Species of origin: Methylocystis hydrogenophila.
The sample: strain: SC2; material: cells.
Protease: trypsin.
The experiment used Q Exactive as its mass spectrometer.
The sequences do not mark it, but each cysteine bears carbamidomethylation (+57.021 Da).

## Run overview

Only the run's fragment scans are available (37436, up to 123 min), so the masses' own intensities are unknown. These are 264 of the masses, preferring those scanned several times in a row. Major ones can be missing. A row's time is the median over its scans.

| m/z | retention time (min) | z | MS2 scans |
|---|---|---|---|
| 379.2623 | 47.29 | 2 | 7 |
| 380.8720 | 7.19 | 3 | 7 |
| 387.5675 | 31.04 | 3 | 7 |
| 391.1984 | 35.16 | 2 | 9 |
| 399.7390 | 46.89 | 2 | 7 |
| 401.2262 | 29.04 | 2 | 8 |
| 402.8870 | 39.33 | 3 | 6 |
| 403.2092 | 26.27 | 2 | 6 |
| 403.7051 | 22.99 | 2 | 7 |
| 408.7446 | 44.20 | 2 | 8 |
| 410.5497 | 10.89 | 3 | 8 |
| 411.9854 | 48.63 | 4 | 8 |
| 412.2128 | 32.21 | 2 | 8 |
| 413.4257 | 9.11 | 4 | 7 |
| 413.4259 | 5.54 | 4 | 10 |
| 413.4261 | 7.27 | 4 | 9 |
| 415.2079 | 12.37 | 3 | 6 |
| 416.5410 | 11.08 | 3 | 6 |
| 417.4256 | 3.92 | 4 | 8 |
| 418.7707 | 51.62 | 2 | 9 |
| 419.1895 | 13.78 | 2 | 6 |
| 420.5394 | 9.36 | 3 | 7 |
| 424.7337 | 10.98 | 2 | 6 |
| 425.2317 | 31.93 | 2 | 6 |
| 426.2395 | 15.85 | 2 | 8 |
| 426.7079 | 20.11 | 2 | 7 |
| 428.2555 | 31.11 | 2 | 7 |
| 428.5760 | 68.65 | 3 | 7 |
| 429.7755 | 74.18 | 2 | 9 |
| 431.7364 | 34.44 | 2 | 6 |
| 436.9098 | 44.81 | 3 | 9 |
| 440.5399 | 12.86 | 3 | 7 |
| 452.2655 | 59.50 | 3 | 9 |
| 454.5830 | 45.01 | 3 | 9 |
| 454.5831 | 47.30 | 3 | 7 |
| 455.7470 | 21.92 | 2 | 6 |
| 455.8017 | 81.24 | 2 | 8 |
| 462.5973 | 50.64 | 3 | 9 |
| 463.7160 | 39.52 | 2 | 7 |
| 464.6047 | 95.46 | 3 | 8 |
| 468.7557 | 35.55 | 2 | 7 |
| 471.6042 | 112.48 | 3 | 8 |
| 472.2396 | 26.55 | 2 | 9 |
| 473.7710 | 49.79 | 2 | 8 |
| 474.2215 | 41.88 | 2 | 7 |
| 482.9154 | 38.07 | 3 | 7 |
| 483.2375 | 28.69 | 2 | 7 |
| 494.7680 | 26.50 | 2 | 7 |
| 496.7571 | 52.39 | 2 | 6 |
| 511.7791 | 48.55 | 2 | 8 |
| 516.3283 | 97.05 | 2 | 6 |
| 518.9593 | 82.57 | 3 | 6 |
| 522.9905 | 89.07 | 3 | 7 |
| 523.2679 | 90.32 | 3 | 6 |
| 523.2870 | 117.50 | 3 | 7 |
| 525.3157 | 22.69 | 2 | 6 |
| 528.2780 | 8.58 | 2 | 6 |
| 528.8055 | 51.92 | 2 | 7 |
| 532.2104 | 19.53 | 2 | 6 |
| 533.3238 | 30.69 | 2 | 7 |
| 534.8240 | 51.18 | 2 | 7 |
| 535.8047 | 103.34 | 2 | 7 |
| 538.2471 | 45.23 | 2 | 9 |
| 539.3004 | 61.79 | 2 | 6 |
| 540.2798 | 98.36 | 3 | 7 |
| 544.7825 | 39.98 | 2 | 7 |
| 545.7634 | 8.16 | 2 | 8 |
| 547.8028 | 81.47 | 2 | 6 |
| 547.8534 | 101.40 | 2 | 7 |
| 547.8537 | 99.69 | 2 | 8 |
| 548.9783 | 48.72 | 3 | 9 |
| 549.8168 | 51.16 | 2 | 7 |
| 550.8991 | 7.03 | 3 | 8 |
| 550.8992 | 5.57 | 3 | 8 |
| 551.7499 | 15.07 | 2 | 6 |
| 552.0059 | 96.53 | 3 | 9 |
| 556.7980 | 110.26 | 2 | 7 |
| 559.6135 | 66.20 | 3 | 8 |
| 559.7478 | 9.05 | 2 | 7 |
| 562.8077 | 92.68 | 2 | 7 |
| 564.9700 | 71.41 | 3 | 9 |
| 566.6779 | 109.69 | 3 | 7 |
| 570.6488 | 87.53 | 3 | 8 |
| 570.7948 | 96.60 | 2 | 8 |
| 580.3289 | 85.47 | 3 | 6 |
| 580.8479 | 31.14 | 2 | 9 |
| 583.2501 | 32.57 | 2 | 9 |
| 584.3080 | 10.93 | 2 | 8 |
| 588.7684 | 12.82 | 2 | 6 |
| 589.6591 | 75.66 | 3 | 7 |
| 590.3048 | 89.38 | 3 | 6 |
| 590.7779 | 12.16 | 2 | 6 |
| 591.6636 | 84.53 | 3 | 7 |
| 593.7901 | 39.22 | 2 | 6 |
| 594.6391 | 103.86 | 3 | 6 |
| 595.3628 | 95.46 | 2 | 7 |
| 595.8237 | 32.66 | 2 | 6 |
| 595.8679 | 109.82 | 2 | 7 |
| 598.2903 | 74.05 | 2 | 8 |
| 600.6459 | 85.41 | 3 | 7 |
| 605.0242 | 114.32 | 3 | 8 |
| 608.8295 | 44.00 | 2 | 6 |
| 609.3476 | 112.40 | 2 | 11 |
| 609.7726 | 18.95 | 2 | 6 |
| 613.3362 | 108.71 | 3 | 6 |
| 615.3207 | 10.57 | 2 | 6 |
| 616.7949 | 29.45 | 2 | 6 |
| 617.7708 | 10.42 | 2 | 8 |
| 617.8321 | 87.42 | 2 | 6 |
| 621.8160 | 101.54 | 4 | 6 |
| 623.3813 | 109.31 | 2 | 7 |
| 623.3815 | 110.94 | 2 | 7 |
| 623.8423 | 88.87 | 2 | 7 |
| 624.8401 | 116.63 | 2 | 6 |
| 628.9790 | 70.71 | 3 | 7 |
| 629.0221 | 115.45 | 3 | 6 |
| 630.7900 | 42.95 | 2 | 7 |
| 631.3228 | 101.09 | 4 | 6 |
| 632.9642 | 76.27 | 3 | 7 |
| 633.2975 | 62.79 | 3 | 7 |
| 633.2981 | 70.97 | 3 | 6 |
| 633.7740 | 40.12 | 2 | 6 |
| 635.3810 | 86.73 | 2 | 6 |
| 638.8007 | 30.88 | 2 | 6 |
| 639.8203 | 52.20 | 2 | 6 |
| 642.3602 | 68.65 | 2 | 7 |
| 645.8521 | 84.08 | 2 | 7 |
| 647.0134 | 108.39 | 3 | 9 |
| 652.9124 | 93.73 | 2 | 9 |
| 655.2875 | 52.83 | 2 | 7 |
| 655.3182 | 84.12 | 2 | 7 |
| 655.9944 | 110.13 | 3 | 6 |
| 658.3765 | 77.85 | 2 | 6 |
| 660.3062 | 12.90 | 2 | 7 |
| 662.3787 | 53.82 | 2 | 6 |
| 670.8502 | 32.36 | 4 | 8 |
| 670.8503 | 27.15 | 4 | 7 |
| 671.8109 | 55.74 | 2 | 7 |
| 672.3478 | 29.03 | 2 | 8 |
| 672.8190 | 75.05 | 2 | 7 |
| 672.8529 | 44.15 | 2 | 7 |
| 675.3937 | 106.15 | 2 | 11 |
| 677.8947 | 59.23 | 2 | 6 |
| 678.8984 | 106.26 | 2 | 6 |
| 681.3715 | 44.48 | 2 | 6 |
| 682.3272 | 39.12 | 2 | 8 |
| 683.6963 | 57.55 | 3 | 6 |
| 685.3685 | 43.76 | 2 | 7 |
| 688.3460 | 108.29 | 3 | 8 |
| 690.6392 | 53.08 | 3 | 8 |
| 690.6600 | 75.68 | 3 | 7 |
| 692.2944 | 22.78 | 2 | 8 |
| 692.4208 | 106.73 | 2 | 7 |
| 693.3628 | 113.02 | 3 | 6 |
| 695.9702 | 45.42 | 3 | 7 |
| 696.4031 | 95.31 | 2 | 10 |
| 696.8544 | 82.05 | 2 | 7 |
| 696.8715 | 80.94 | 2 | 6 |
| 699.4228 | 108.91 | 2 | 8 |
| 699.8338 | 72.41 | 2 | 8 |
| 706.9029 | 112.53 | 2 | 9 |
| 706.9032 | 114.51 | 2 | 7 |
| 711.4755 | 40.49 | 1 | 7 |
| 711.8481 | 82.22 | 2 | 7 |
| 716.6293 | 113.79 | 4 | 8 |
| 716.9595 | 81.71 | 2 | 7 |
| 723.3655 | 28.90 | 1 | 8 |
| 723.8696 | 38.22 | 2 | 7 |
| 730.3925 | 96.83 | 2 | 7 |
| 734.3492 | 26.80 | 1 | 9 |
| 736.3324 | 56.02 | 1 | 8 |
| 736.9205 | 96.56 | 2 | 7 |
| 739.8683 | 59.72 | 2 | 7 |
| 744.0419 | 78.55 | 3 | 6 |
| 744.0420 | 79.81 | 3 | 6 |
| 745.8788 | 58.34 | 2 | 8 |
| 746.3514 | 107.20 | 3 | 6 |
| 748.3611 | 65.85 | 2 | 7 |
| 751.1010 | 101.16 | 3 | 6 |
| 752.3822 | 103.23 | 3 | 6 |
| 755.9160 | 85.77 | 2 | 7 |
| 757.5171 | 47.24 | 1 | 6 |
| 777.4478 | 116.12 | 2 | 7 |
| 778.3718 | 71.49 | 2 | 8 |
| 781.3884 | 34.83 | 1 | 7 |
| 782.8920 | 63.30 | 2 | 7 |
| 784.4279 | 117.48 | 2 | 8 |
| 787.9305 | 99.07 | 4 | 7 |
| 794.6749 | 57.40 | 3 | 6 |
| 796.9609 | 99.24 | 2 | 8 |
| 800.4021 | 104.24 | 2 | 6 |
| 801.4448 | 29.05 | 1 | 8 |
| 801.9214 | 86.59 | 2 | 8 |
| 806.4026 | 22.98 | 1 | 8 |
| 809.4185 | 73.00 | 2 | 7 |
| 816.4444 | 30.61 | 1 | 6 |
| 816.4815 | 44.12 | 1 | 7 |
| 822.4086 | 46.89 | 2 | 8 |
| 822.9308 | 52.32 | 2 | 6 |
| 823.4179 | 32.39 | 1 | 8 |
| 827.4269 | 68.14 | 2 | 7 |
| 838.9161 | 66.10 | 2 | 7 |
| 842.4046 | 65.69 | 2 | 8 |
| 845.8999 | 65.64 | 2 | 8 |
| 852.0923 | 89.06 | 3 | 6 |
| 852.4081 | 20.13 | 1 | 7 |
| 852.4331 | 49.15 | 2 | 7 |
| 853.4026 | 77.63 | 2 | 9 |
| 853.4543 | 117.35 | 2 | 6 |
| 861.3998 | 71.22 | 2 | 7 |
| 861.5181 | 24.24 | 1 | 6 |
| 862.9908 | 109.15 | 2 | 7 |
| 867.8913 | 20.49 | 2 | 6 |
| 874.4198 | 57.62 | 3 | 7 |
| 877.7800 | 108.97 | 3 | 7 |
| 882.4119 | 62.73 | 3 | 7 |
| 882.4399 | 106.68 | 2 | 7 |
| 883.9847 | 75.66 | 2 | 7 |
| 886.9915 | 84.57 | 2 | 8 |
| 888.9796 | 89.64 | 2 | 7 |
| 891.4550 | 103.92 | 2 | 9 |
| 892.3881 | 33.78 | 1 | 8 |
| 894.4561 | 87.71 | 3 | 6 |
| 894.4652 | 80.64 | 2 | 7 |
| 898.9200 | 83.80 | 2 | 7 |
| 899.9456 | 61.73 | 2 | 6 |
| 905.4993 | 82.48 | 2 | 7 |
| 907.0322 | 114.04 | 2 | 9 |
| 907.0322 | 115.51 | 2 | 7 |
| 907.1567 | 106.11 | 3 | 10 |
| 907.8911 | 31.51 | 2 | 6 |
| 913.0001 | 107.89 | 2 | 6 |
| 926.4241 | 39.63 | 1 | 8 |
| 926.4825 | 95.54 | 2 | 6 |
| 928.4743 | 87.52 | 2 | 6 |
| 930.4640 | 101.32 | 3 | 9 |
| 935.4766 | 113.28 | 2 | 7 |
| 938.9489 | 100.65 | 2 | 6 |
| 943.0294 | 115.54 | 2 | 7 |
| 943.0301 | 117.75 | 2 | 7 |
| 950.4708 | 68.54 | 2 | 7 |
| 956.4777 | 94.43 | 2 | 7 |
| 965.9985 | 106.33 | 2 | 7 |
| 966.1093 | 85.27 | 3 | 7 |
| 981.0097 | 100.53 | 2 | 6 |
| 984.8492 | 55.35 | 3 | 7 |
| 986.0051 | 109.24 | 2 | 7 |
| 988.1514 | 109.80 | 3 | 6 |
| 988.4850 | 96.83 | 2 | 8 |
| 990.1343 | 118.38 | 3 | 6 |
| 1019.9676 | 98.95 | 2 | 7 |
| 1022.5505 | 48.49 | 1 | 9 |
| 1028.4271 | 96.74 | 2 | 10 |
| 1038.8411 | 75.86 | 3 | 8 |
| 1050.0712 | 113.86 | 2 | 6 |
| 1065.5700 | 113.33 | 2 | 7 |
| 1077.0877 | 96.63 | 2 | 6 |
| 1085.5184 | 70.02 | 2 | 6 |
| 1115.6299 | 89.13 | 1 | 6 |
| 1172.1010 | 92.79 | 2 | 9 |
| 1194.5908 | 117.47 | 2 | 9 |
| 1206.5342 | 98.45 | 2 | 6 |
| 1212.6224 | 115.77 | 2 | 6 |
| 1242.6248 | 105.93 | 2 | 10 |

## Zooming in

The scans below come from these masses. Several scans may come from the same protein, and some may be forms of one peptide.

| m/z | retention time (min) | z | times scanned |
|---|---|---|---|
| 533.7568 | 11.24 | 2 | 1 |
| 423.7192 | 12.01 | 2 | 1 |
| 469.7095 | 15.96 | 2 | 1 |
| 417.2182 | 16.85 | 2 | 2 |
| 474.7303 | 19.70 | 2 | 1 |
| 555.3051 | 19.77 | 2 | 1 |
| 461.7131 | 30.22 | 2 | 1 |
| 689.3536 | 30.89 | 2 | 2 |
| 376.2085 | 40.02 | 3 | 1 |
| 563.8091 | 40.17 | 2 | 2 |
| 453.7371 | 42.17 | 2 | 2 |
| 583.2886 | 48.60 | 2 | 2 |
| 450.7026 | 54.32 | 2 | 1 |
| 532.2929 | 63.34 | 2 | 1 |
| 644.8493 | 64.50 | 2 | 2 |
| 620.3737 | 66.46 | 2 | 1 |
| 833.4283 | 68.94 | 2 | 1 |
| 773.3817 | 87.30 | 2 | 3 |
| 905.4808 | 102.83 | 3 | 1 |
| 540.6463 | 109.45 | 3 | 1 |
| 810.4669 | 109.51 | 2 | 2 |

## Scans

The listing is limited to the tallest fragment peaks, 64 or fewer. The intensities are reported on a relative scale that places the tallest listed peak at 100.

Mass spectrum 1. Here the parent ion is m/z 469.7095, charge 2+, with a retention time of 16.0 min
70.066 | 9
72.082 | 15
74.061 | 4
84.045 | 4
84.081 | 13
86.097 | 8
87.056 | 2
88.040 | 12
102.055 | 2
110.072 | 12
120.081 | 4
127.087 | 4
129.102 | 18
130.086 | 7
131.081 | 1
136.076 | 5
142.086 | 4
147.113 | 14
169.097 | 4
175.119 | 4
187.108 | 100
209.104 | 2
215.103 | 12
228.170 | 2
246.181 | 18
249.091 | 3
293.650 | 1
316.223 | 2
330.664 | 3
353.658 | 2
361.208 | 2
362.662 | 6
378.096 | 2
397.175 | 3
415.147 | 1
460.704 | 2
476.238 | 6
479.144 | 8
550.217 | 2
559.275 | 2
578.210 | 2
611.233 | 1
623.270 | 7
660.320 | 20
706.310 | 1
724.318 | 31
Ions assigned: y1 147.113 | y2 246.181 | y3 361.208 | y4 476.238 | y5 623.270 | y6 724.318 | y6 2+ 362.662 | b2 215.103 | b5 578.210 | y1-H2O 129.102 | y1-NH3 130.086 | y2-H2O 228.170 | y5-CH4SO 559.275 | y6-CH4SO 660.320 | y6-H2O 706.310 | y6-CH4SO 2+ 330.664 | y6-H2O 2+ 353.658 | a1 88.040 | a2 187.108 | a5 550.217 | p-H2O 2+ 460.704 | int(TM(ox)) 249.091 | int(M(ox)DD) 378.096 | int(TM(ox)DD) 479.144 | imm. V 72.082 | imm. T 74.061 | imm. K-NH3 84.081
Assignment: DVTM(ox)DDVK
Conf.: near certain

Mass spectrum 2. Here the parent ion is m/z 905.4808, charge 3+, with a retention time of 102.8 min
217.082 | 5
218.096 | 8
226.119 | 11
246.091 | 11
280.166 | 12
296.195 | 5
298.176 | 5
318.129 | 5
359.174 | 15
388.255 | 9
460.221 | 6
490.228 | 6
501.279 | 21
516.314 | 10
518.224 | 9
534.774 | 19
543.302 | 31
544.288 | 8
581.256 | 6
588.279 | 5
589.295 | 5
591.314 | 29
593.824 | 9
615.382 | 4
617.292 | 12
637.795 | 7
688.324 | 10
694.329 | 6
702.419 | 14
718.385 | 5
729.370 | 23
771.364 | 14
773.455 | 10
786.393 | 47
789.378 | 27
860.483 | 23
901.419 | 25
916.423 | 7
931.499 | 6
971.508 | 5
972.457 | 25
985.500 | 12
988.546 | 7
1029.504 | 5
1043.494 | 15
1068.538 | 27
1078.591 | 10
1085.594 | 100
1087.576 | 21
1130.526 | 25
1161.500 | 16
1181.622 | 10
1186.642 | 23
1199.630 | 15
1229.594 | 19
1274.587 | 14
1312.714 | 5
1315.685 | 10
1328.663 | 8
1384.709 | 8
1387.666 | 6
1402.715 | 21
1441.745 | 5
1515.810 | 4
Ions assigned: y4 388.255 | y5 516.314 | y6 615.382 | y7 702.419 | y8 773.455 | y9 860.483 | y10 988.546 | y11 1085.594 | y11 2+ 543.302 | y12 1186.642 | y12 2+ 593.824 | y13 1315.685 | y14 1402.715 | y15 1515.810 | b5 518.224 | b6 617.292 | b7 688.324 | b8 789.378 | b10 985.500 | b12 1199.630 | b13 1312.714 | y10-NH3 971.508 | y14-H2O 1384.709 | b8-H2O 771.364 | b11-H2O 1068.538 | b12-H2O 1181.622 | a5 490.228 | a6 589.295 | int(SE) 217.082 | int(PQ) 226.119 | int(TPV-H2O) 280.166 | int(TPV) 298.176 | int(SET) 318.129
Assignment: SPEGFVATPVTLLSETPQSASVQGALK
Conf.: near certain

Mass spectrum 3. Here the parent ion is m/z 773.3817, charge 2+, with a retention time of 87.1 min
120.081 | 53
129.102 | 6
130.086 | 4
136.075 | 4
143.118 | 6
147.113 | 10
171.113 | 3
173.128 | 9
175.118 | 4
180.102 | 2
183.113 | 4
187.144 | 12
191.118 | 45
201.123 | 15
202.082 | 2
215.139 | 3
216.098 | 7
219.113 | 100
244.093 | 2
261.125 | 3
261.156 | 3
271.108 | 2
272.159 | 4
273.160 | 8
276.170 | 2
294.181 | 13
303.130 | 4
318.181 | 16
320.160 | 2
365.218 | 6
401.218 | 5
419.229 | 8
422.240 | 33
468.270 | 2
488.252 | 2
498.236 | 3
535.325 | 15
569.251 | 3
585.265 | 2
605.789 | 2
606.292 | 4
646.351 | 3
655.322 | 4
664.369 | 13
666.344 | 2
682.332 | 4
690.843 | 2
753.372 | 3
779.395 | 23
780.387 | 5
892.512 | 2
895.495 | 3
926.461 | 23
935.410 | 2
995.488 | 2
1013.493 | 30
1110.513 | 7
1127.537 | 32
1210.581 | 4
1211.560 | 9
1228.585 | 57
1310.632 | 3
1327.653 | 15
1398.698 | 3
Ions assigned: y1 147.113 | y2 294.181 | y3 365.218 | y4 422.240 | y5 535.325 | y6 664.369 | y7 779.395 | y8 926.461 | y9 1013.493 | y10 1127.537 | y11 1228.585 | y12 1327.653 | y13 1398.698 | b2 219.113 | b3 318.181 | b4 419.229 | y1-H2O 129.102 | y1-NH3 130.086 | y2-H2O 276.170 | y6-H2O 646.351 | y9-H2O 995.488 | y10-NH3 1110.513 | y11-H2O 1210.581 | y11-NH3 1211.560 | y11-H2O 2+ 605.789 | y12-NH3 1310.632 | y12-H2O 2+ 655.322 | y13-H2O 2+ 690.843 | b4-H2O 401.218 | a2 191.118 | int(AV-CO) 143.118 | int(AV) 171.113 | int(VT-CO) 173.128 | int(VT-H2O) 183.113 | int(VT) 201.123 | int(NS) 202.082 | int(TN) 216.098 | int(AVT) 272.159 | int(TNS) 303.130 | imm. F 120.081
Assignment: FAVTNSFDEIGAFK
Conf.: near certain

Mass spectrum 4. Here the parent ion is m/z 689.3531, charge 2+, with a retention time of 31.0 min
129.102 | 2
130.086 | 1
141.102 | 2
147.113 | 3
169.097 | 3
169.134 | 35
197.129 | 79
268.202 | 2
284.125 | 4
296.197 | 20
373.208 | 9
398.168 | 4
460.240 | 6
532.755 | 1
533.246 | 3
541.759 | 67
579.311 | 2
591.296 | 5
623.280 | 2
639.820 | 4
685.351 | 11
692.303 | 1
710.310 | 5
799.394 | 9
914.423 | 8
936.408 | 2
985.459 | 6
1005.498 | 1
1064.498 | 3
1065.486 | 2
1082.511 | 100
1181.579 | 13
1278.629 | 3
Ions assigned: y1 147.113 | y3 373.208 | y4 460.240 | y6 685.351 | y7 799.394 | y8 914.423 | y9 985.459 | y10 1082.511 | y10 2+ 541.759 | y11 1181.579 | y11 2+ 591.296 | y12 1278.629 | y12 2+ 639.820 | b2 197.129 | b3 296.197 | b6 579.311 | b10 1005.498 | y1-H2O 129.102 | y1-NH3 130.086 | y10-H2O 1064.498 | y10-NH3 1065.486 | y10-H2O 2+ 532.755 | y10-NH3 2+ 533.246 | a2 169.134 | a3 268.202 | int(PA-CO) 141.102 | int(PA) 169.097 | int(PAD) 284.125 | int(PADN) 398.168 | int(PADNPQ) 623.280
Assignment: VPVPADNPQSPEK
Conf.: near certain

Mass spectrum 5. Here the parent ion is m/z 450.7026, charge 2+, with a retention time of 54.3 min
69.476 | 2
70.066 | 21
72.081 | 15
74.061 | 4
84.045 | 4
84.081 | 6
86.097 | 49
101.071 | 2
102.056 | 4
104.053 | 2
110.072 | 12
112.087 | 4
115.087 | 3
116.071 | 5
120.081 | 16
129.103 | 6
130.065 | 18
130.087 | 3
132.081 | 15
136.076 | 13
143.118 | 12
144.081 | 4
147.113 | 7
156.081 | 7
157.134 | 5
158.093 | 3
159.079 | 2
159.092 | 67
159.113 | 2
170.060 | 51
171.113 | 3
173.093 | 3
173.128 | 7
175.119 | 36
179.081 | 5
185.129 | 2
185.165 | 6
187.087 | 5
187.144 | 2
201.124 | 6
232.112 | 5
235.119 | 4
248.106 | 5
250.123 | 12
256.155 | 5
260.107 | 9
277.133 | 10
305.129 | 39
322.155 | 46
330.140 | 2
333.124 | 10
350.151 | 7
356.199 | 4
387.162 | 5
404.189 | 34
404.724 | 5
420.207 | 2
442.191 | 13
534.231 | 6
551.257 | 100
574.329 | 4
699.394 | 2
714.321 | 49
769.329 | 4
Ions assigned: y1 175.119 | y4 404.189 | y5 551.257 | y6 714.321 | b2 350.151 | y1-NH3 158.093 | y3-NH3 330.140 | y4-NH3 387.162 | y5-NH3 534.231 | a2 322.155 | p-NH3 2+ 442.191 | imm. R-NH3 112.087 | imm. F 120.081 | imm. Y 136.076 | imm. W 159.092
Assignment: WYFGGDR
Conf.: near certain

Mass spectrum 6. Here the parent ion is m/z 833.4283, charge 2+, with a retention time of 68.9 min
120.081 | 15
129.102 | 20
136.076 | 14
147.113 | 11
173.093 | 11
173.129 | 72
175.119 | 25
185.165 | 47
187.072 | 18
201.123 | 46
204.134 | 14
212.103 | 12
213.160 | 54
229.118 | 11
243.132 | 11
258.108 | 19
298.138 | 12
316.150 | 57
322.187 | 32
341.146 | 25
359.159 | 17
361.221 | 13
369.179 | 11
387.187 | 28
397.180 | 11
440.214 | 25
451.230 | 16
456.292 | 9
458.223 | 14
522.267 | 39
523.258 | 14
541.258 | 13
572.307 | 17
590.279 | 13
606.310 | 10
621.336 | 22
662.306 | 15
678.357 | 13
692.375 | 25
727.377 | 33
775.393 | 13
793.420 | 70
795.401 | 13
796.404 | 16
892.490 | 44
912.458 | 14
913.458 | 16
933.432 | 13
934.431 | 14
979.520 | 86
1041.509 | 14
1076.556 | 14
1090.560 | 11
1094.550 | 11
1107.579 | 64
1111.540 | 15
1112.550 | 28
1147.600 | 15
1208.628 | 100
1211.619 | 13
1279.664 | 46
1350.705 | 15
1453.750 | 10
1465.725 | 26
Ions assigned: y1 175.119 | y2 322.187 | y3 451.230 | y4 522.267 | y5 621.336 | y6 692.375 | y7 793.420 | y8 892.490 | y9 979.520 | y10 1107.579 | y11 1208.628 | y12 1279.664 | y13 1350.705 | y14 1465.725 | b2 201.123 | b3 316.150 | b4 387.187 | b5 458.223 | y10-NH3 1090.560 | b3-H2O 298.138 | b4-H2O 369.179 | b5-H2O 440.214 | b6-H2O 541.258 | a2 173.129 | int(AT) 173.093 | int(DA) 187.072 | int(DAA) 258.108 | int(DAAT) 359.159 | imm. F 120.081
Assignment: TVDAATQSVTAVAEFR
Conf.: near certain

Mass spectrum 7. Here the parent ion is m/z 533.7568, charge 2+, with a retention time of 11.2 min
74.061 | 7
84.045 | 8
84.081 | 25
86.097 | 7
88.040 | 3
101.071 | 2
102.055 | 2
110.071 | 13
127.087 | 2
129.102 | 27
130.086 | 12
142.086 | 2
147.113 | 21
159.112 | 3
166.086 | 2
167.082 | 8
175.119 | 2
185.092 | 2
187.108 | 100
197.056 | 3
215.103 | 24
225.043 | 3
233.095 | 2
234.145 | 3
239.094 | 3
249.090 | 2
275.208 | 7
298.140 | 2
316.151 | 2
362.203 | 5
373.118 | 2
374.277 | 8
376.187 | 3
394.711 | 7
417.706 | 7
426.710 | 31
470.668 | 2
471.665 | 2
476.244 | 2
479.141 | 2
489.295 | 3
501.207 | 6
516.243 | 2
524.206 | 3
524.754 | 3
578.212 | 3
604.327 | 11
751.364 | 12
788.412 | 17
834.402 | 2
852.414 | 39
Compared with scan 1, the neutral mass is about 128.09 Da heavier. The peaks in common include scan 1's b2, b5 and y1. Moved by the same mass, divided by the ion's charge: that scan's y2 to 374.277 (y3 here), y4 to 604.327 (y5 here), y5 to 751.364 (y6 here), y6 to 852.414 (y7 here), y6 2+ to 426.710 (y7 2+ here).
Ions assigned: y1 147.113 | y2 275.208 | y3 374.277 | y5 604.327 | y6 751.364 | y6 2+ 376.187 | y7 852.414 | y7 2+ 426.710 | y8 2+ 476.244 | b2 215.103 | b3 316.151 | b5 578.212 | y1-H2O 129.102 | y1-NH3 130.086 | y7-CH4SO 788.412 | y7-H2O 834.402 | y7-CH4SO 2+ 394.711 | y7-H2O 2+ 417.706 | b3-H2O 298.140 | a1 88.040 | a2 187.108 | p-H2O 2+ 524.754 | int(TM(ox)) 249.090 | int(TM(ox)DD) 479.141 | imm. T 74.061 | imm. K-NH3 84.081
Assignment: DVTM(ox)DDVKK
Conf.: near certain

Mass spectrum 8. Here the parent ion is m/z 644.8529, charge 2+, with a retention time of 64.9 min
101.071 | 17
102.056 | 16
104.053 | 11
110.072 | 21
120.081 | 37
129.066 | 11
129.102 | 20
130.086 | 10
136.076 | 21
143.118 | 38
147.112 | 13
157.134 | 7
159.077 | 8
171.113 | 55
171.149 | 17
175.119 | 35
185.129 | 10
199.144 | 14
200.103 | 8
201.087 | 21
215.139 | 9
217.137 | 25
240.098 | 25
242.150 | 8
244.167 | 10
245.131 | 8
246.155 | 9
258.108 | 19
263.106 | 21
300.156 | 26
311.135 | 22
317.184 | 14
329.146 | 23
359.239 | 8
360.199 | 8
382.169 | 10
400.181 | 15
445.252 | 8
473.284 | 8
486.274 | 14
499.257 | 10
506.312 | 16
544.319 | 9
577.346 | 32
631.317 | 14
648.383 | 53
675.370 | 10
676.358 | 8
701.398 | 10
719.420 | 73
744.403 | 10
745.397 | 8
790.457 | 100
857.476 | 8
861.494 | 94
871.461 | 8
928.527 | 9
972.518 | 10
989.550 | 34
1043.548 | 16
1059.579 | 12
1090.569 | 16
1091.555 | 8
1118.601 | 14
Ions assigned: y1 175.119 | y2 246.155 | y3 359.239 | y4 506.312 | y5 577.346 | y6 648.383 | y7 719.420 | y8 790.457 | y9 861.494 | y10 989.550 | y11 1118.601 | b2 171.113 | b3 300.156 | b11 1043.548 | y10-NH3 972.518 | a2 143.118 | int(LA-CO) 157.134 | int(LA) 185.129 | int(QA) 200.103 | int(AE) 201.087 | int(EQ-H2O) 240.098 | int(EQ) 258.108 | int(AEQ-H2O) 311.135 | int(AEQ) 329.146 | int(AEQA) 400.181 | imm. Q 101.071 | imm. E 102.056 | imm. F 120.081
Assignment: VAEQAAAAAFLAR
Conf.: near certain

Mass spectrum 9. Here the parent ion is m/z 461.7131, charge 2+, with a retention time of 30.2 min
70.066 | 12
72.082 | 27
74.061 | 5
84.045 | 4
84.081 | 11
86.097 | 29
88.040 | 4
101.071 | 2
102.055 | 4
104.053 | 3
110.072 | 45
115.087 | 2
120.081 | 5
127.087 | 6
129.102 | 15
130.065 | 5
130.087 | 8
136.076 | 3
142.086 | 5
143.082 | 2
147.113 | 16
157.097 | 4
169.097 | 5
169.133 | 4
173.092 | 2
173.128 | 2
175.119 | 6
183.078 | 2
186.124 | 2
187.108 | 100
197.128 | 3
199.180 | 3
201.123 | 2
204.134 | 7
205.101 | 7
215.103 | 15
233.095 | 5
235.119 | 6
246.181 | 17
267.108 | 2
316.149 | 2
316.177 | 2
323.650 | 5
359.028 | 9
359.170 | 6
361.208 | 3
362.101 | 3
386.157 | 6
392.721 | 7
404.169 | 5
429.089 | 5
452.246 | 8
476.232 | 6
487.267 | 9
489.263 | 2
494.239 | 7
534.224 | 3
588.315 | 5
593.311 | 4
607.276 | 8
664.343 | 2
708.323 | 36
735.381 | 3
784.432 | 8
Against scan 1, the neutral mass is about 15.99 Da lighter. Shared peaks include scan 1's b2, y1, y2, y3 and y4. Moved by the same mass: scan 1's y5 to 607.276, y6 to 708.323.
Ions assigned: y1 147.113 | y2 246.181 | y3 361.208 | y4 476.232 | y5 607.276 | y6 708.323 | b2 215.103 | b3 316.149 | y1-H2O 129.102 | y1-NH3 130.087 | a1 88.040 | a2 187.108 | int(VT-CO) 173.128 | int(VT) 201.123 | int(TM-CO) 205.101 | int(TM) 233.095 | int(MDD) 362.101 | imm. V 72.082 | imm. T 74.061 | imm. K-NH3 84.081 | imm. M 104.053
Assignment: DVTMDDVK
Conf.: near certain

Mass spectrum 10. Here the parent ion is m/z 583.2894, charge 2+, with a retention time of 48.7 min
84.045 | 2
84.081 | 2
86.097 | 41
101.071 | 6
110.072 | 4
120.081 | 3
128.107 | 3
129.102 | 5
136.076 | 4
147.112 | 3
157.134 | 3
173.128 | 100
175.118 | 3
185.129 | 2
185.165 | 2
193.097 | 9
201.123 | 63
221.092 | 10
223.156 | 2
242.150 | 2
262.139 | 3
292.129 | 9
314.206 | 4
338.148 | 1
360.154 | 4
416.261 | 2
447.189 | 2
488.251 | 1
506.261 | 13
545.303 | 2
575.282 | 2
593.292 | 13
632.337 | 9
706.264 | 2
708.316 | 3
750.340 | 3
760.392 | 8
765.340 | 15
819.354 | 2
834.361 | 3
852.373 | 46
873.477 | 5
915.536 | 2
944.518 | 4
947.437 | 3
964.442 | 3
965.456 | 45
Ions assigned: y1 147.112 | y2 262.139 | y4 506.261 | y5 593.292 | y6 708.316 | y7 765.340 | y8 852.373 | y9 965.456 | b2 201.123 | b3 314.206 | y1-H2O 129.102 | y4-H2O 488.251 | y5-H2O 575.282 | y8-H2O 834.361 | y9-H2O 947.437 | a2 173.128 | int(PFD) 360.154 | int(DSPF) 447.189 | imm. K-NH3 84.081 | imm. L/I 86.097 | imm. F 120.081
Assignment: TVISGDSPFDK
Conf.: near certain
Probably mixed in: GYALQSELQR [z=2] - y1 175.118 | b2 221.092 | b3 292.129 | y3 416.261 | y4 545.303 | y5 632.337 | y6 760.392 | y7 873.477 | y8 944.518

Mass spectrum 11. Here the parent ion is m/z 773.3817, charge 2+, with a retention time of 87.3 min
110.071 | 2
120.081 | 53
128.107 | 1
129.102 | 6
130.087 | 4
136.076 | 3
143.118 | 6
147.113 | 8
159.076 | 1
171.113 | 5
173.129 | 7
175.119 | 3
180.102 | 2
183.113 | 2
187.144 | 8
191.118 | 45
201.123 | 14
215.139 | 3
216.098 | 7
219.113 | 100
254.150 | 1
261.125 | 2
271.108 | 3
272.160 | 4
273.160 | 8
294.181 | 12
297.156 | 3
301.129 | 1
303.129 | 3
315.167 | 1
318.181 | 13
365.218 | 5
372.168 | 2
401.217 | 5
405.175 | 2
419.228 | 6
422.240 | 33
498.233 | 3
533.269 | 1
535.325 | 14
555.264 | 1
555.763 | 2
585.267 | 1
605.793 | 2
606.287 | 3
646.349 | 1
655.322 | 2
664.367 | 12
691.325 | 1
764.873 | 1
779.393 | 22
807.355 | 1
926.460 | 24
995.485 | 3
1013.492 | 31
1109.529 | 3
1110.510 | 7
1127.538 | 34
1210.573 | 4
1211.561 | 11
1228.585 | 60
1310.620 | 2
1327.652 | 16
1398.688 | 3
The same precursor as scan 3 and at about the same time. Shared peaks include scan 3's y6, y7, y8, y9, y10, y11, y12 and y13.
Ions assigned: y1 147.113 | y2 294.181 | y3 365.218 | y4 422.240 | y5 535.325 | y6 664.367 | y7 779.393 | y8 926.460 | y9 1013.492 | y10 1127.538 | y11 1228.585 | y12 1327.652 | y13 1398.688 | b2 219.113 | b3 318.181 | b4 419.228 | b5 533.269 | y1-H2O 129.102 | y1-NH3 130.087 | y9-H2O 995.485 | y10-H2O 1109.529 | y10-NH3 1110.510 | y10-H2O 2+ 555.264 | y10-NH3 2+ 555.763 | y11-H2O 1210.573 | y11-NH3 1211.561 | y11-H2O 2+ 605.793 | y11-NH3 2+ 606.287 | y12-NH3 1310.620 | y12-H2O 2+ 655.322 | b4-H2O 401.217 | a2 191.118 | p-NH3 2+ 764.873 | int(AV-CO) 143.118 | int(AV) 171.113 | int(VT-CO) 173.129 | int(VT-H2O) 183.113 | int(VT) 201.123 | int(TN) 216.098 | int(AVT-H2O) 254.150 | int(AVT) 272.160 | int(VTN-H2O) 297.156 | int(TNS) 303.129 | int(VTN) 315.167 | imm. F 120.081
Assignment: FAVTNSFDEIGAFK
Conf.: near certain

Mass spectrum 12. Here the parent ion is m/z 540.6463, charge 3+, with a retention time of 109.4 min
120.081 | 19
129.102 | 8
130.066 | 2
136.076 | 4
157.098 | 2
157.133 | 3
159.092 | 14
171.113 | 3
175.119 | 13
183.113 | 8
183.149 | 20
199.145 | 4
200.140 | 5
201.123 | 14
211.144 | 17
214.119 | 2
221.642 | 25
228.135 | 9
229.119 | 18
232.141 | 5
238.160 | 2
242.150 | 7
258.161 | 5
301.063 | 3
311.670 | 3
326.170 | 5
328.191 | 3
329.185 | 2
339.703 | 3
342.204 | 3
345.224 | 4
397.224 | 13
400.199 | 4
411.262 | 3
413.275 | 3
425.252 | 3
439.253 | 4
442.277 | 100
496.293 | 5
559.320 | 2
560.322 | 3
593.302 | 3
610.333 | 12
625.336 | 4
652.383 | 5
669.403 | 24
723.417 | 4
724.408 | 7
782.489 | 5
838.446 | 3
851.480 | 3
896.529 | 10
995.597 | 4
Ions assigned: y1 175.119 | y2 232.141 | y3 345.224 | y4 442.277 | y4 2+ 221.642 | y6 669.403 | y7 782.489 | y8 896.529 | y9 995.597 | b2 229.119 | b3 326.170 | b4 439.253 | b5 625.336 | b6 724.408 | b7 838.446 | y4-NH3 425.252 | y6-NH3 652.383 | a2 201.123 | a4 411.262 | int(LG) 171.113 | int(PI-CO) 183.149 | int(NL-CO) 200.140 | int(PI) 211.144 | int(VN) 214.119 | int(NL) 228.135 | int(LQ) 242.150 | int(PIW) 397.224 | int(WVN) 400.199 | int(PIWV) 496.293 | int(PIWVN) 610.333 | int(PIWVNL) 723.417 | imm. W 159.092
Assignment: LDPIWVNLQVPLGR
Conf.: near certain

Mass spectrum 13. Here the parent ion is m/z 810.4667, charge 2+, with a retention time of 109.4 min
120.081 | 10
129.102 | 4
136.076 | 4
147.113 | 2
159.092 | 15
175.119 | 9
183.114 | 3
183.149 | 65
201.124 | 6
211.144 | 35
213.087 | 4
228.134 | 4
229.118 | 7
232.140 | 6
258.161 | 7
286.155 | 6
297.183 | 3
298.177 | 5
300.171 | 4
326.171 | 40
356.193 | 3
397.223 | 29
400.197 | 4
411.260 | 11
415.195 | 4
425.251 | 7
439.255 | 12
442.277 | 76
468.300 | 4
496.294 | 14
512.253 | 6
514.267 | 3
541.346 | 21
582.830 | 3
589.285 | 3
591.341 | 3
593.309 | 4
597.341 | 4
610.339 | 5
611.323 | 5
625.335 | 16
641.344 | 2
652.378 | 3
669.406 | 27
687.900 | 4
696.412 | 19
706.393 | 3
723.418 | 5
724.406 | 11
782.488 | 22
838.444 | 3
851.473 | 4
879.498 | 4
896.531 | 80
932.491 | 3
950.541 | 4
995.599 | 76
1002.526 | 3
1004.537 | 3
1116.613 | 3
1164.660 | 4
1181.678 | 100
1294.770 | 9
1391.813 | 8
The same neutral mass as scan 12, in a different charge state and at about the same time. Recurring here: that scan's b7, y1, y2, y4, y6, y7, y8 and y9.
Ions assigned: y1 175.119 | y2 232.140 | y4 442.277 | y5 541.346 | y6 669.406 | y7 782.488 | y8 896.531 | y9 995.599 | y10 1181.678 | y10 2+ 591.341 | y11 1294.770 | y12 1391.813 | y12 2+ 696.412 | b2 229.118 | b3 326.171 | b4 439.255 | b5 625.335 | b6 724.406 | b7 838.444 | y4-NH3 425.251 | y6-NH3 652.378 | y8-NH3 879.498 | y10-NH3 1164.660 | y10-NH3 2+ 582.830 | y12-NH3 2+ 687.900 | b6-H2O 706.393 | a2 201.124 | a3 298.177 | a4 411.260 | a5 597.341 | int(PI-CO) 183.149 | int(PI) 211.144 | int(DP) 213.087 | int(NL) 228.134 | int(WV-CO) 258.161 | int(WV) 286.155 | int(IW) 300.171 | int(NLQ) 356.193 | int(PIW) 397.223 | int(WVN) 400.197 | int(PIWV) 496.294 | int(DPIW) 512.253 | int(PIWVN) 610.339 | int(PIWVNL) 723.418 | imm. W 159.092
Assignment: LDPIWVNLQVPLGR
Conf.: near certain

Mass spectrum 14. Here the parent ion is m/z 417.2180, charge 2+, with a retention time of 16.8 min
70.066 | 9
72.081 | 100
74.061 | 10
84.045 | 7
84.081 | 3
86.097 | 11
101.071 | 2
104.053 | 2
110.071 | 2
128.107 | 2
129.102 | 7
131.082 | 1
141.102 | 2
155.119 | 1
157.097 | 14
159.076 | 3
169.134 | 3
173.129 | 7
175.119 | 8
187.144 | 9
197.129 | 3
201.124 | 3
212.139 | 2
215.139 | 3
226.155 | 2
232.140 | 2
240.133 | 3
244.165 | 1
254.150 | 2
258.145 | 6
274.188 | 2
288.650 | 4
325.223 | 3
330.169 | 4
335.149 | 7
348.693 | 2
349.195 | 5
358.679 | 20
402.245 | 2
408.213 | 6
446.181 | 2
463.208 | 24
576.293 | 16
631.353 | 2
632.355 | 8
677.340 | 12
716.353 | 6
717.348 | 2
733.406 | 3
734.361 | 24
Ions assigned: y1 175.119 | y2 335.149 | y3 463.208 | y4 576.293 | y4 2+ 288.650 | y5 677.340 | y6 734.361 | b2 157.097 | b3 258.145 | y3-NH3 446.181 | y5-H2O 2+ 330.169 | y6-H2O 716.353 | y6-H2O 2+ 358.679 | b3-H2O 240.133 | a2 129.102 | p-H2O 2+ 408.213 | int(GT-CO) 131.082 | int(GT) 159.076 | int(TL-CO) 187.144 | int(TL-H2O) 197.129 | int(TL) 215.139 | imm. V 72.081 | imm. T 74.061 | imm. Q-NH3 84.045 | imm. L/I 86.097 | imm. Q 101.071
Assignment: VGTLQCR
Conf.: near certain

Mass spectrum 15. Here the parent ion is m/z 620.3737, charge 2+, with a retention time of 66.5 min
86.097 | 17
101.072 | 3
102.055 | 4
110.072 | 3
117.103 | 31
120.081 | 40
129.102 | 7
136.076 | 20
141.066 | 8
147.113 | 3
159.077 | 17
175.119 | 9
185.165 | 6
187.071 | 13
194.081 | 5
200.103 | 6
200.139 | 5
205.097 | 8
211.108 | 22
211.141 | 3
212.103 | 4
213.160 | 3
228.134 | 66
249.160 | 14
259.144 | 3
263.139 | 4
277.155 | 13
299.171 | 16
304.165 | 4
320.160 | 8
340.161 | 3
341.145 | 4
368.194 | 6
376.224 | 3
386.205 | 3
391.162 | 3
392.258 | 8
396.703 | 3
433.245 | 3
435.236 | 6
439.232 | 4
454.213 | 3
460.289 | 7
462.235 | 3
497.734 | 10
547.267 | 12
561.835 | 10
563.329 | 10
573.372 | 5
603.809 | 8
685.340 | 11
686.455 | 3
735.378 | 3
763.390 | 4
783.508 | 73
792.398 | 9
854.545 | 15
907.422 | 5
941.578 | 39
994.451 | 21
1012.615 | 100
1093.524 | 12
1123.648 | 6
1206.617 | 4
Ions assigned: y1 175.119 | y4 460.289 | y5 573.372 | y6 686.455 | y7 783.508 | y7 2+ 392.258 | y8 854.545 | y9 941.578 | y10 1012.615 | b2 228.134 | b3 299.171 | b4 386.205 | y11-NH3 1123.648 | y11-H2O 2+ 561.835 | b2-NH3 211.108 | b4-H2O 368.194 | b5-H2O 439.232 | a2 200.139 | int(AS-H2O) 141.066 | int(AS) 159.077 | int(QA) 200.103 | imm. L/I 86.097 | imm. Q 101.072
Assignment: VQASAPLITIAR
Conf.: near certain

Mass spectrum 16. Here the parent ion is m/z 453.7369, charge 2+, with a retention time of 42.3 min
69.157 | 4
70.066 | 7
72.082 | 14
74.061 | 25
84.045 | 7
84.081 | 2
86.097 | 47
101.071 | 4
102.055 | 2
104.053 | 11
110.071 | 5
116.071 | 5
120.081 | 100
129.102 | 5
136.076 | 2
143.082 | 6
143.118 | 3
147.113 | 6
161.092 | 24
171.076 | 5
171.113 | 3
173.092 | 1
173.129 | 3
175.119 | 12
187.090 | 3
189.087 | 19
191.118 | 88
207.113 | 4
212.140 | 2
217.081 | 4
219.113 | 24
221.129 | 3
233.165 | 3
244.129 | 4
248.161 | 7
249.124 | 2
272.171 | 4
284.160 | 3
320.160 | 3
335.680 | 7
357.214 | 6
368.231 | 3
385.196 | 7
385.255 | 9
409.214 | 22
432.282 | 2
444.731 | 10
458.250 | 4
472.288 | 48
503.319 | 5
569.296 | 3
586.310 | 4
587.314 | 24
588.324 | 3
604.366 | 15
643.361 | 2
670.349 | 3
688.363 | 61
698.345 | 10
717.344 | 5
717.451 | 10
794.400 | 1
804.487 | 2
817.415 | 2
Ions assigned: y1 175.119 | y3 385.255 | y4 472.288 | y5 587.314 | y6 688.363 | b2 219.113 | b3 320.160 | y3-NH3 368.231 | y6-H2O 670.349 | y6-H2O 2+ 335.680 | y7-H2O 817.415 | y7-H2O 2+ 409.214 | a2 191.118 | p-H2O 2+ 444.731 | int(TD) 217.081 | int(FT-CO) 221.129 | int(FT) 249.124 | imm. P 70.066 | imm. T 74.061 | imm. L/I 86.097 | imm. F 120.081
Assignment: AFTDSPLR
Conf.: near certain
Probably mixed in: TSLTAAITK [z=2] - y1 147.113 | b2 189.087 | y2 248.161 | y4 432.282 | y5 503.319 | y6 604.366 | y7 717.451 | y8 804.487

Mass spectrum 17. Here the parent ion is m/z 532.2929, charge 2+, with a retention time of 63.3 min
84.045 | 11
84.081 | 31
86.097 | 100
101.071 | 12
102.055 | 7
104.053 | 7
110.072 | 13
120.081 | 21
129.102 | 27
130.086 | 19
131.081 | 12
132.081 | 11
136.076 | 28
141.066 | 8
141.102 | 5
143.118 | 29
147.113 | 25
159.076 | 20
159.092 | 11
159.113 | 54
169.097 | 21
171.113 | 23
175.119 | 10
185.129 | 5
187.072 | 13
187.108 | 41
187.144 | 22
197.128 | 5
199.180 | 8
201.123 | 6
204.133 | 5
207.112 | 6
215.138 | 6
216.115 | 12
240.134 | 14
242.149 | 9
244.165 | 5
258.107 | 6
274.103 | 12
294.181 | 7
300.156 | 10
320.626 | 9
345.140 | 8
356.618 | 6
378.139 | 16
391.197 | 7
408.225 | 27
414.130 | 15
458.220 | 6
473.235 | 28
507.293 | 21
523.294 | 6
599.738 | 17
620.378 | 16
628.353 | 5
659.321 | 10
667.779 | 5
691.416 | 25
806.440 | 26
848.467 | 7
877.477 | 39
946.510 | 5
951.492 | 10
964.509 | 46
Ions assigned: y1 147.113 | y2 294.181 | y3 408.225 | y4 507.293 | y5 620.378 | y6 691.416 | y7 806.440 | y8 877.477 | y9 964.509 | b2 187.108 | y1-H2O 129.102 | y1-NH3 130.086 | y3-NH3 391.197 | b2-H2O 169.097 | b3-H2O 240.134 | a2 159.113 | int(SA-CO) 131.081 | int(SA-H2O) 141.066 | int(SA) 159.076 | int(AL) 185.129 | int(AD) 187.072 | int(ADA) 258.107 | int(SAD) 274.103 | int(DAL) 300.156 | int(SADA) 345.140 | imm. K-NH3 84.081 | imm. L/I 86.097 | imm. F 120.081
Assignment: VSADALVNFK
Conf.: near certain

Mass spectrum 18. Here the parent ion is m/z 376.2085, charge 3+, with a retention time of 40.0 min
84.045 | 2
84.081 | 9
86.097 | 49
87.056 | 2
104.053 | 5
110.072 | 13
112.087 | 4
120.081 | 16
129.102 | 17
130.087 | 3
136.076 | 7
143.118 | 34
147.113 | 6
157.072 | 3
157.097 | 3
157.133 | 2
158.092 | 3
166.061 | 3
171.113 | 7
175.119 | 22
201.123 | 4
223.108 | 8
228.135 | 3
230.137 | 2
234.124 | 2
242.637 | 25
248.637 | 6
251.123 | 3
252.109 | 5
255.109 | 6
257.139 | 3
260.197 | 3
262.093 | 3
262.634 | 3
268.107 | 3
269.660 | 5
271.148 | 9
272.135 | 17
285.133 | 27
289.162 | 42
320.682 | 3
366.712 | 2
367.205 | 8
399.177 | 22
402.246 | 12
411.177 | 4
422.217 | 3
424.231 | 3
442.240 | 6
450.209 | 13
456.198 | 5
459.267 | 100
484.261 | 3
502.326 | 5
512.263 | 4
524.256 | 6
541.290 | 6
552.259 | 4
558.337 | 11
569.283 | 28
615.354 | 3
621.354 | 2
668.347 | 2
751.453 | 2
Ions assigned: y1 175.119 | y2 289.162 | y3 402.246 | y4 459.267 | y4 2+ 230.137 | y5 558.337 | y6 615.354 | b2 285.133 | b3 399.177 | b4 512.263 | b5 569.283 | b6 668.347 | y1-NH3 158.092 | y2-NH3 272.135 | y4-NH3 442.240 | b5-NH3 552.259 | a2 257.139 | a5 541.290 | int(GV-CO) 129.102 | int(IG-CO) 143.118 | int(GV) 157.097 | int(IG) 171.113 | int(NI) 228.135 | int(HN) 252.109 | int(HNIG) 422.217 | imm. L/I 86.097 | imm. N 87.056 | imm. H 110.072 | imm. R-NH3 112.087 | imm. F 120.081
Assignment: FHNIGVGINR
Conf.: near certain

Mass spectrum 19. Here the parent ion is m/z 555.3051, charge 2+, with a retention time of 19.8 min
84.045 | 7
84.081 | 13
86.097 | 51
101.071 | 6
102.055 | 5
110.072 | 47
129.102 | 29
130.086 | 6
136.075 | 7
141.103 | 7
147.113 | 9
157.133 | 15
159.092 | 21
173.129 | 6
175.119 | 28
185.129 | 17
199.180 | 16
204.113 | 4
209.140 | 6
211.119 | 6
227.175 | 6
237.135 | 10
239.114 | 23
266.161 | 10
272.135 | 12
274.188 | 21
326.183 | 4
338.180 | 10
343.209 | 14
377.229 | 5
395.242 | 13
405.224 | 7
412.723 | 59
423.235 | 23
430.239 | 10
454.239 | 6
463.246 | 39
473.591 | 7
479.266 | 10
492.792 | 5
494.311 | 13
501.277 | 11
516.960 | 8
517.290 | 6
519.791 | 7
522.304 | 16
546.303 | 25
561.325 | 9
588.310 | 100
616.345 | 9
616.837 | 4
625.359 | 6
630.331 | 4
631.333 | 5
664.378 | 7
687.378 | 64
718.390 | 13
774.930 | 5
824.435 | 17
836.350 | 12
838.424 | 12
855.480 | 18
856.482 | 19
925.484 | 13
Ions assigned: y1 175.119 | y3 343.209 | y4 430.239 | y5 501.277 | y6 588.310 | y7 687.378 | y8 824.435 | y8 2+ 412.723 | y9 925.484 | y9 2+ 463.246 | y10 2+ 519.791 | b2 185.129 | b4 423.235 | b5 522.304 | y3-NH3 326.183 | y9-H2O 2+ 454.239 | b4-H2O 405.224 | a2 157.133 | a4 395.242 | a5 494.311 | p-H2O 2+ 546.303 | int(HV-CO) 209.140 | int(TH-CO) 211.119 | int(HV) 237.135 | int(TH) 239.114 | int(THV) 338.180 | imm. L/I 86.097 | imm. H 110.072
Assignment: ALTHVSASPAR
Conf.: near certain

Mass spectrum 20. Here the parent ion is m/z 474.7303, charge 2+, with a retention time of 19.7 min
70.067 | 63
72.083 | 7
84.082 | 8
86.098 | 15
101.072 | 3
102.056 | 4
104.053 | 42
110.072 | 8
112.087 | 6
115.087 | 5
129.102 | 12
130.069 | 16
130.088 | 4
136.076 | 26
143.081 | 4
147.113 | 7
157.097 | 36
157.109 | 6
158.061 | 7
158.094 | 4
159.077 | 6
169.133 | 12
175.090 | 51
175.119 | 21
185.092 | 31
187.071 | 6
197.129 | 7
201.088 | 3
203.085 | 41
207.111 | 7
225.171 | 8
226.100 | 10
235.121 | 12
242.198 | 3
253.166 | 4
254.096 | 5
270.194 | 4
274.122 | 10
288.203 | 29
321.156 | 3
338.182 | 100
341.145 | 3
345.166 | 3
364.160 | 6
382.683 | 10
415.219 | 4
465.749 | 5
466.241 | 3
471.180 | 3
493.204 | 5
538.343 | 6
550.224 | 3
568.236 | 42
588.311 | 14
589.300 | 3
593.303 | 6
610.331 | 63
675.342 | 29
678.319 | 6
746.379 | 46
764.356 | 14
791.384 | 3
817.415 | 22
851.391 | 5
Ions assigned: y1 175.119 | y2 288.203 | y5 588.311 | y6 675.342 | y7 746.379 | y8 817.415 | b2 203.085 | b3 274.122 | y1-H2O 157.109 | y1-NH3 158.094 | y2-H2O 270.194 | a2 175.090 | imm. L/I 86.098 | imm. Q 101.072 | imm. M 104.053 | imm. R-NH3 112.087
Assignment: MAASGQDLR
Conf.: near certain

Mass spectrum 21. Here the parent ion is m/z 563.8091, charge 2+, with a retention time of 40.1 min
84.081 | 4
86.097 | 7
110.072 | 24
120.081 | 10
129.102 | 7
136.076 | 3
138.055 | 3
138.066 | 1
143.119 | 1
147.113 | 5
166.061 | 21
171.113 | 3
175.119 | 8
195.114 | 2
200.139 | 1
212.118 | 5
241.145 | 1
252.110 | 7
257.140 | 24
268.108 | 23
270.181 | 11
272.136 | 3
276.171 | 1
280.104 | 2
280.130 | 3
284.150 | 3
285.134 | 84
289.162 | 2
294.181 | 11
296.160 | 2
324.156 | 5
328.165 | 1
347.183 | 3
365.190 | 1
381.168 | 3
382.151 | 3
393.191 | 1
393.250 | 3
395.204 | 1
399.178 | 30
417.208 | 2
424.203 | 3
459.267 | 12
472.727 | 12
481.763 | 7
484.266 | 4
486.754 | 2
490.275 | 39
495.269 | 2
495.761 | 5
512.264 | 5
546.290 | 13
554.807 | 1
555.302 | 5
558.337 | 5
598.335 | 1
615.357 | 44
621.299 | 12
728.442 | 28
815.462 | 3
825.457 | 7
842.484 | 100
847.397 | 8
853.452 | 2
The same neutral mass as scan 18, in a different charge state and at about the same time. The peaks in common include that scan's b2, b3, b4, y1, y2, y4, y5 and y6.
Ions assigned: y1 175.119 | y2 289.162 | y4 459.267 | y5 558.337 | y6 615.357 | y7 728.442 | y8 842.484 | y9 2+ 490.275 | b2 285.134 | b3 399.178 | b4 512.264 | y2-NH3 272.136 | y6-NH3 598.335 | y8-NH3 825.457 | y9-NH3 2+ 481.763 | b3-H2O 381.168 | b3-NH3 382.151 | a2 257.140 | a4 484.266 | p-H2O 2+ 554.807 | int(IG-CO) 143.119 | int(IG) 171.113 | int(HN) 252.110 | int(IGV) 270.181 | imm. L/I 86.097 | imm. H 110.072 | imm. F 120.081
Assignment: FHNIGVGINR
Conf.: near certain

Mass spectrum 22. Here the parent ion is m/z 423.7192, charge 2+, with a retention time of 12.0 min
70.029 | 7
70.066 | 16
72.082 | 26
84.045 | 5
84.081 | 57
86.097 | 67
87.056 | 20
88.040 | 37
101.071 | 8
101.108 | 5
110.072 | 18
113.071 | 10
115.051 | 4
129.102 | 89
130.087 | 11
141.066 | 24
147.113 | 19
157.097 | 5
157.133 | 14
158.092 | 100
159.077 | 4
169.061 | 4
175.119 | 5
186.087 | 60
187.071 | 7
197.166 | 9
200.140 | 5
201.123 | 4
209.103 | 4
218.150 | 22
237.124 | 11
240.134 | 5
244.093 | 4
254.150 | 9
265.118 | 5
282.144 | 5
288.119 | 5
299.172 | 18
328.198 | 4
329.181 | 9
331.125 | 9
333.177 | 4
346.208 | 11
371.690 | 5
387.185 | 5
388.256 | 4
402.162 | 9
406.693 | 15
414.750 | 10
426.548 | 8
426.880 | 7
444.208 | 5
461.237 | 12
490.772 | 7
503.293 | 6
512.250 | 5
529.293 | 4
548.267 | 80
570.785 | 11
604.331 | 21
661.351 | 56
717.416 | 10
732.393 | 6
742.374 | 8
Ions assigned: y1 147.113 | y2 218.150 | y3 346.208 | y4 461.237 | y5 548.267 | y6 661.351 | y7 732.393 | b2 186.087 | b3 299.172 | y1-H2O 129.102 | y1-NH3 130.087 | y2-H2O 200.140 | y2-NH3 201.123 | y3-H2O 328.198 | y3-NH3 329.181 | y4-NH3 444.208 | b2-NH3 169.061 | b3-NH3 282.144 | a1 87.056 | a2 158.092 | int(DQ) 244.093 | int(SDQ) 331.125 | int(AISD) 387.185 | int(SDQA) 402.162 | imm. Q-NH3 84.045 | imm. K-NH3 84.081 | imm. L/I 86.097 | imm. D 88.040 | imm. Q 101.071 | imm. K 101.108
Assignment: NAISDQAK
Conf.: near certain

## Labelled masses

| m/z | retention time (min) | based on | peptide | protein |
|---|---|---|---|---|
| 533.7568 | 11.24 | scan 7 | DVTM(ox)DDVKK | Cytochrome-c peroxidase (A0A3G8M7K4) |
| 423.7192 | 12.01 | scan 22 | NAISDQAK | Cytochrome-c peroxidase (A0A3G8M7K4) |
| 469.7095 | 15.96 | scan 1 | DVTM(ox)DDVK | Cytochrome-c peroxidase (A0A3G8M7K4) |
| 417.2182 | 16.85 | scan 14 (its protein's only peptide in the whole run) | VGTLQCR | DUF992 domain-containing protein (A0A9W6GV81) (rests on one peptide) |
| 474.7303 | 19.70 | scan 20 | MAASGQDLR | rnc |
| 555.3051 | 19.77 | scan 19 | ALTHVSASPAR | rnc |
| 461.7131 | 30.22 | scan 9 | DVTMDDVK | Cytochrome-c peroxidase (A0A3G8M7K4) |
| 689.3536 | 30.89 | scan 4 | VPVPADNPQSPEK | a variant or close relative of Cytochrome-c peroxidase (A0A3G8M7K4) |
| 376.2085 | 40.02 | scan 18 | FHNIGVGINR | Cytochrome-c peroxidase (A0A3G8M7K4) |
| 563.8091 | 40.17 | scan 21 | FHNIGVGINR | Cytochrome-c peroxidase (A0A3G8M7K4) |
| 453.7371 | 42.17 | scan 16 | AFTDSPLR | Cytochrome-c peroxidase (A0A3G8M7K4) |
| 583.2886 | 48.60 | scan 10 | TVISGDSPFDK | Cytochrome-c peroxidase (A0A3G8M7K4) |
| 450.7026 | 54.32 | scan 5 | WYFGGDR | Cytochrome-c peroxidase (A0A3G8M7K4) |
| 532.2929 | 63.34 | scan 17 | VSADALVNFK | Efflux RND transporter periplasmic adaptor subunit (A0A3G8MAC8) |
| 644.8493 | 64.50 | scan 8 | VAEQAAAAAFLAR | rnc |
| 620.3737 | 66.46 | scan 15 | VQASAPLITIAR | Efflux RND transporter periplasmic adaptor subunit (A0A3G8MAC8) |
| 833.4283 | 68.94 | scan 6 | TVDAATQSVTAVAEFR | Efflux RND transporter periplasmic adaptor subunit (A0A3G8MAC8) |
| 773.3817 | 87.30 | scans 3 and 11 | FAVTNSFDEIGAFK | Cytochrome-c peroxidase (A0A3G8M7K4) |
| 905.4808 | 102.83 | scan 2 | SPEGFVATPVTLLSETPQSASVQGALK | Efflux RND transporter periplasmic adaptor subunit (A0A3G8MAC8) |
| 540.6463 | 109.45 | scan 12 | LDPIWVNLQVPLGR | Efflux RND transporter periplasmic adaptor subunit (A0A3G8MAC8) |
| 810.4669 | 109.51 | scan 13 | LDPIWVNLQVPLGR | Efflux RND transporter periplasmic adaptor subunit (A0A3G8MAC8) |

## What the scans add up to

- Scans 1, 3, 4, 5, 7, 9, 10, 11, 16, 18, 21 and 22: 9 peptides of Cytochrome-c peroxidase (EHO51_08625, A0A3G8M7K4, Methylocystis rosea) or of its close relatives.
- Scans 2, 6, 12, 13, 15 and 17: 5 peptides of Efflux RND transporter periplasmic adaptor subunit (EHO51_03220, A0A3G8MAC8, Methylocystis rosea). These scans cover residues 228-253, 280-295, 323-332 and 341-367 of its 389 residues.
- Scans 8, 19 and 20: 3 peptides of Ribonuclease 3 (rnc, A0ABX6ELA9, Methylocystis rosea). These scans cover residues 29-39, 150-158 and 213-225 of its 235 residues.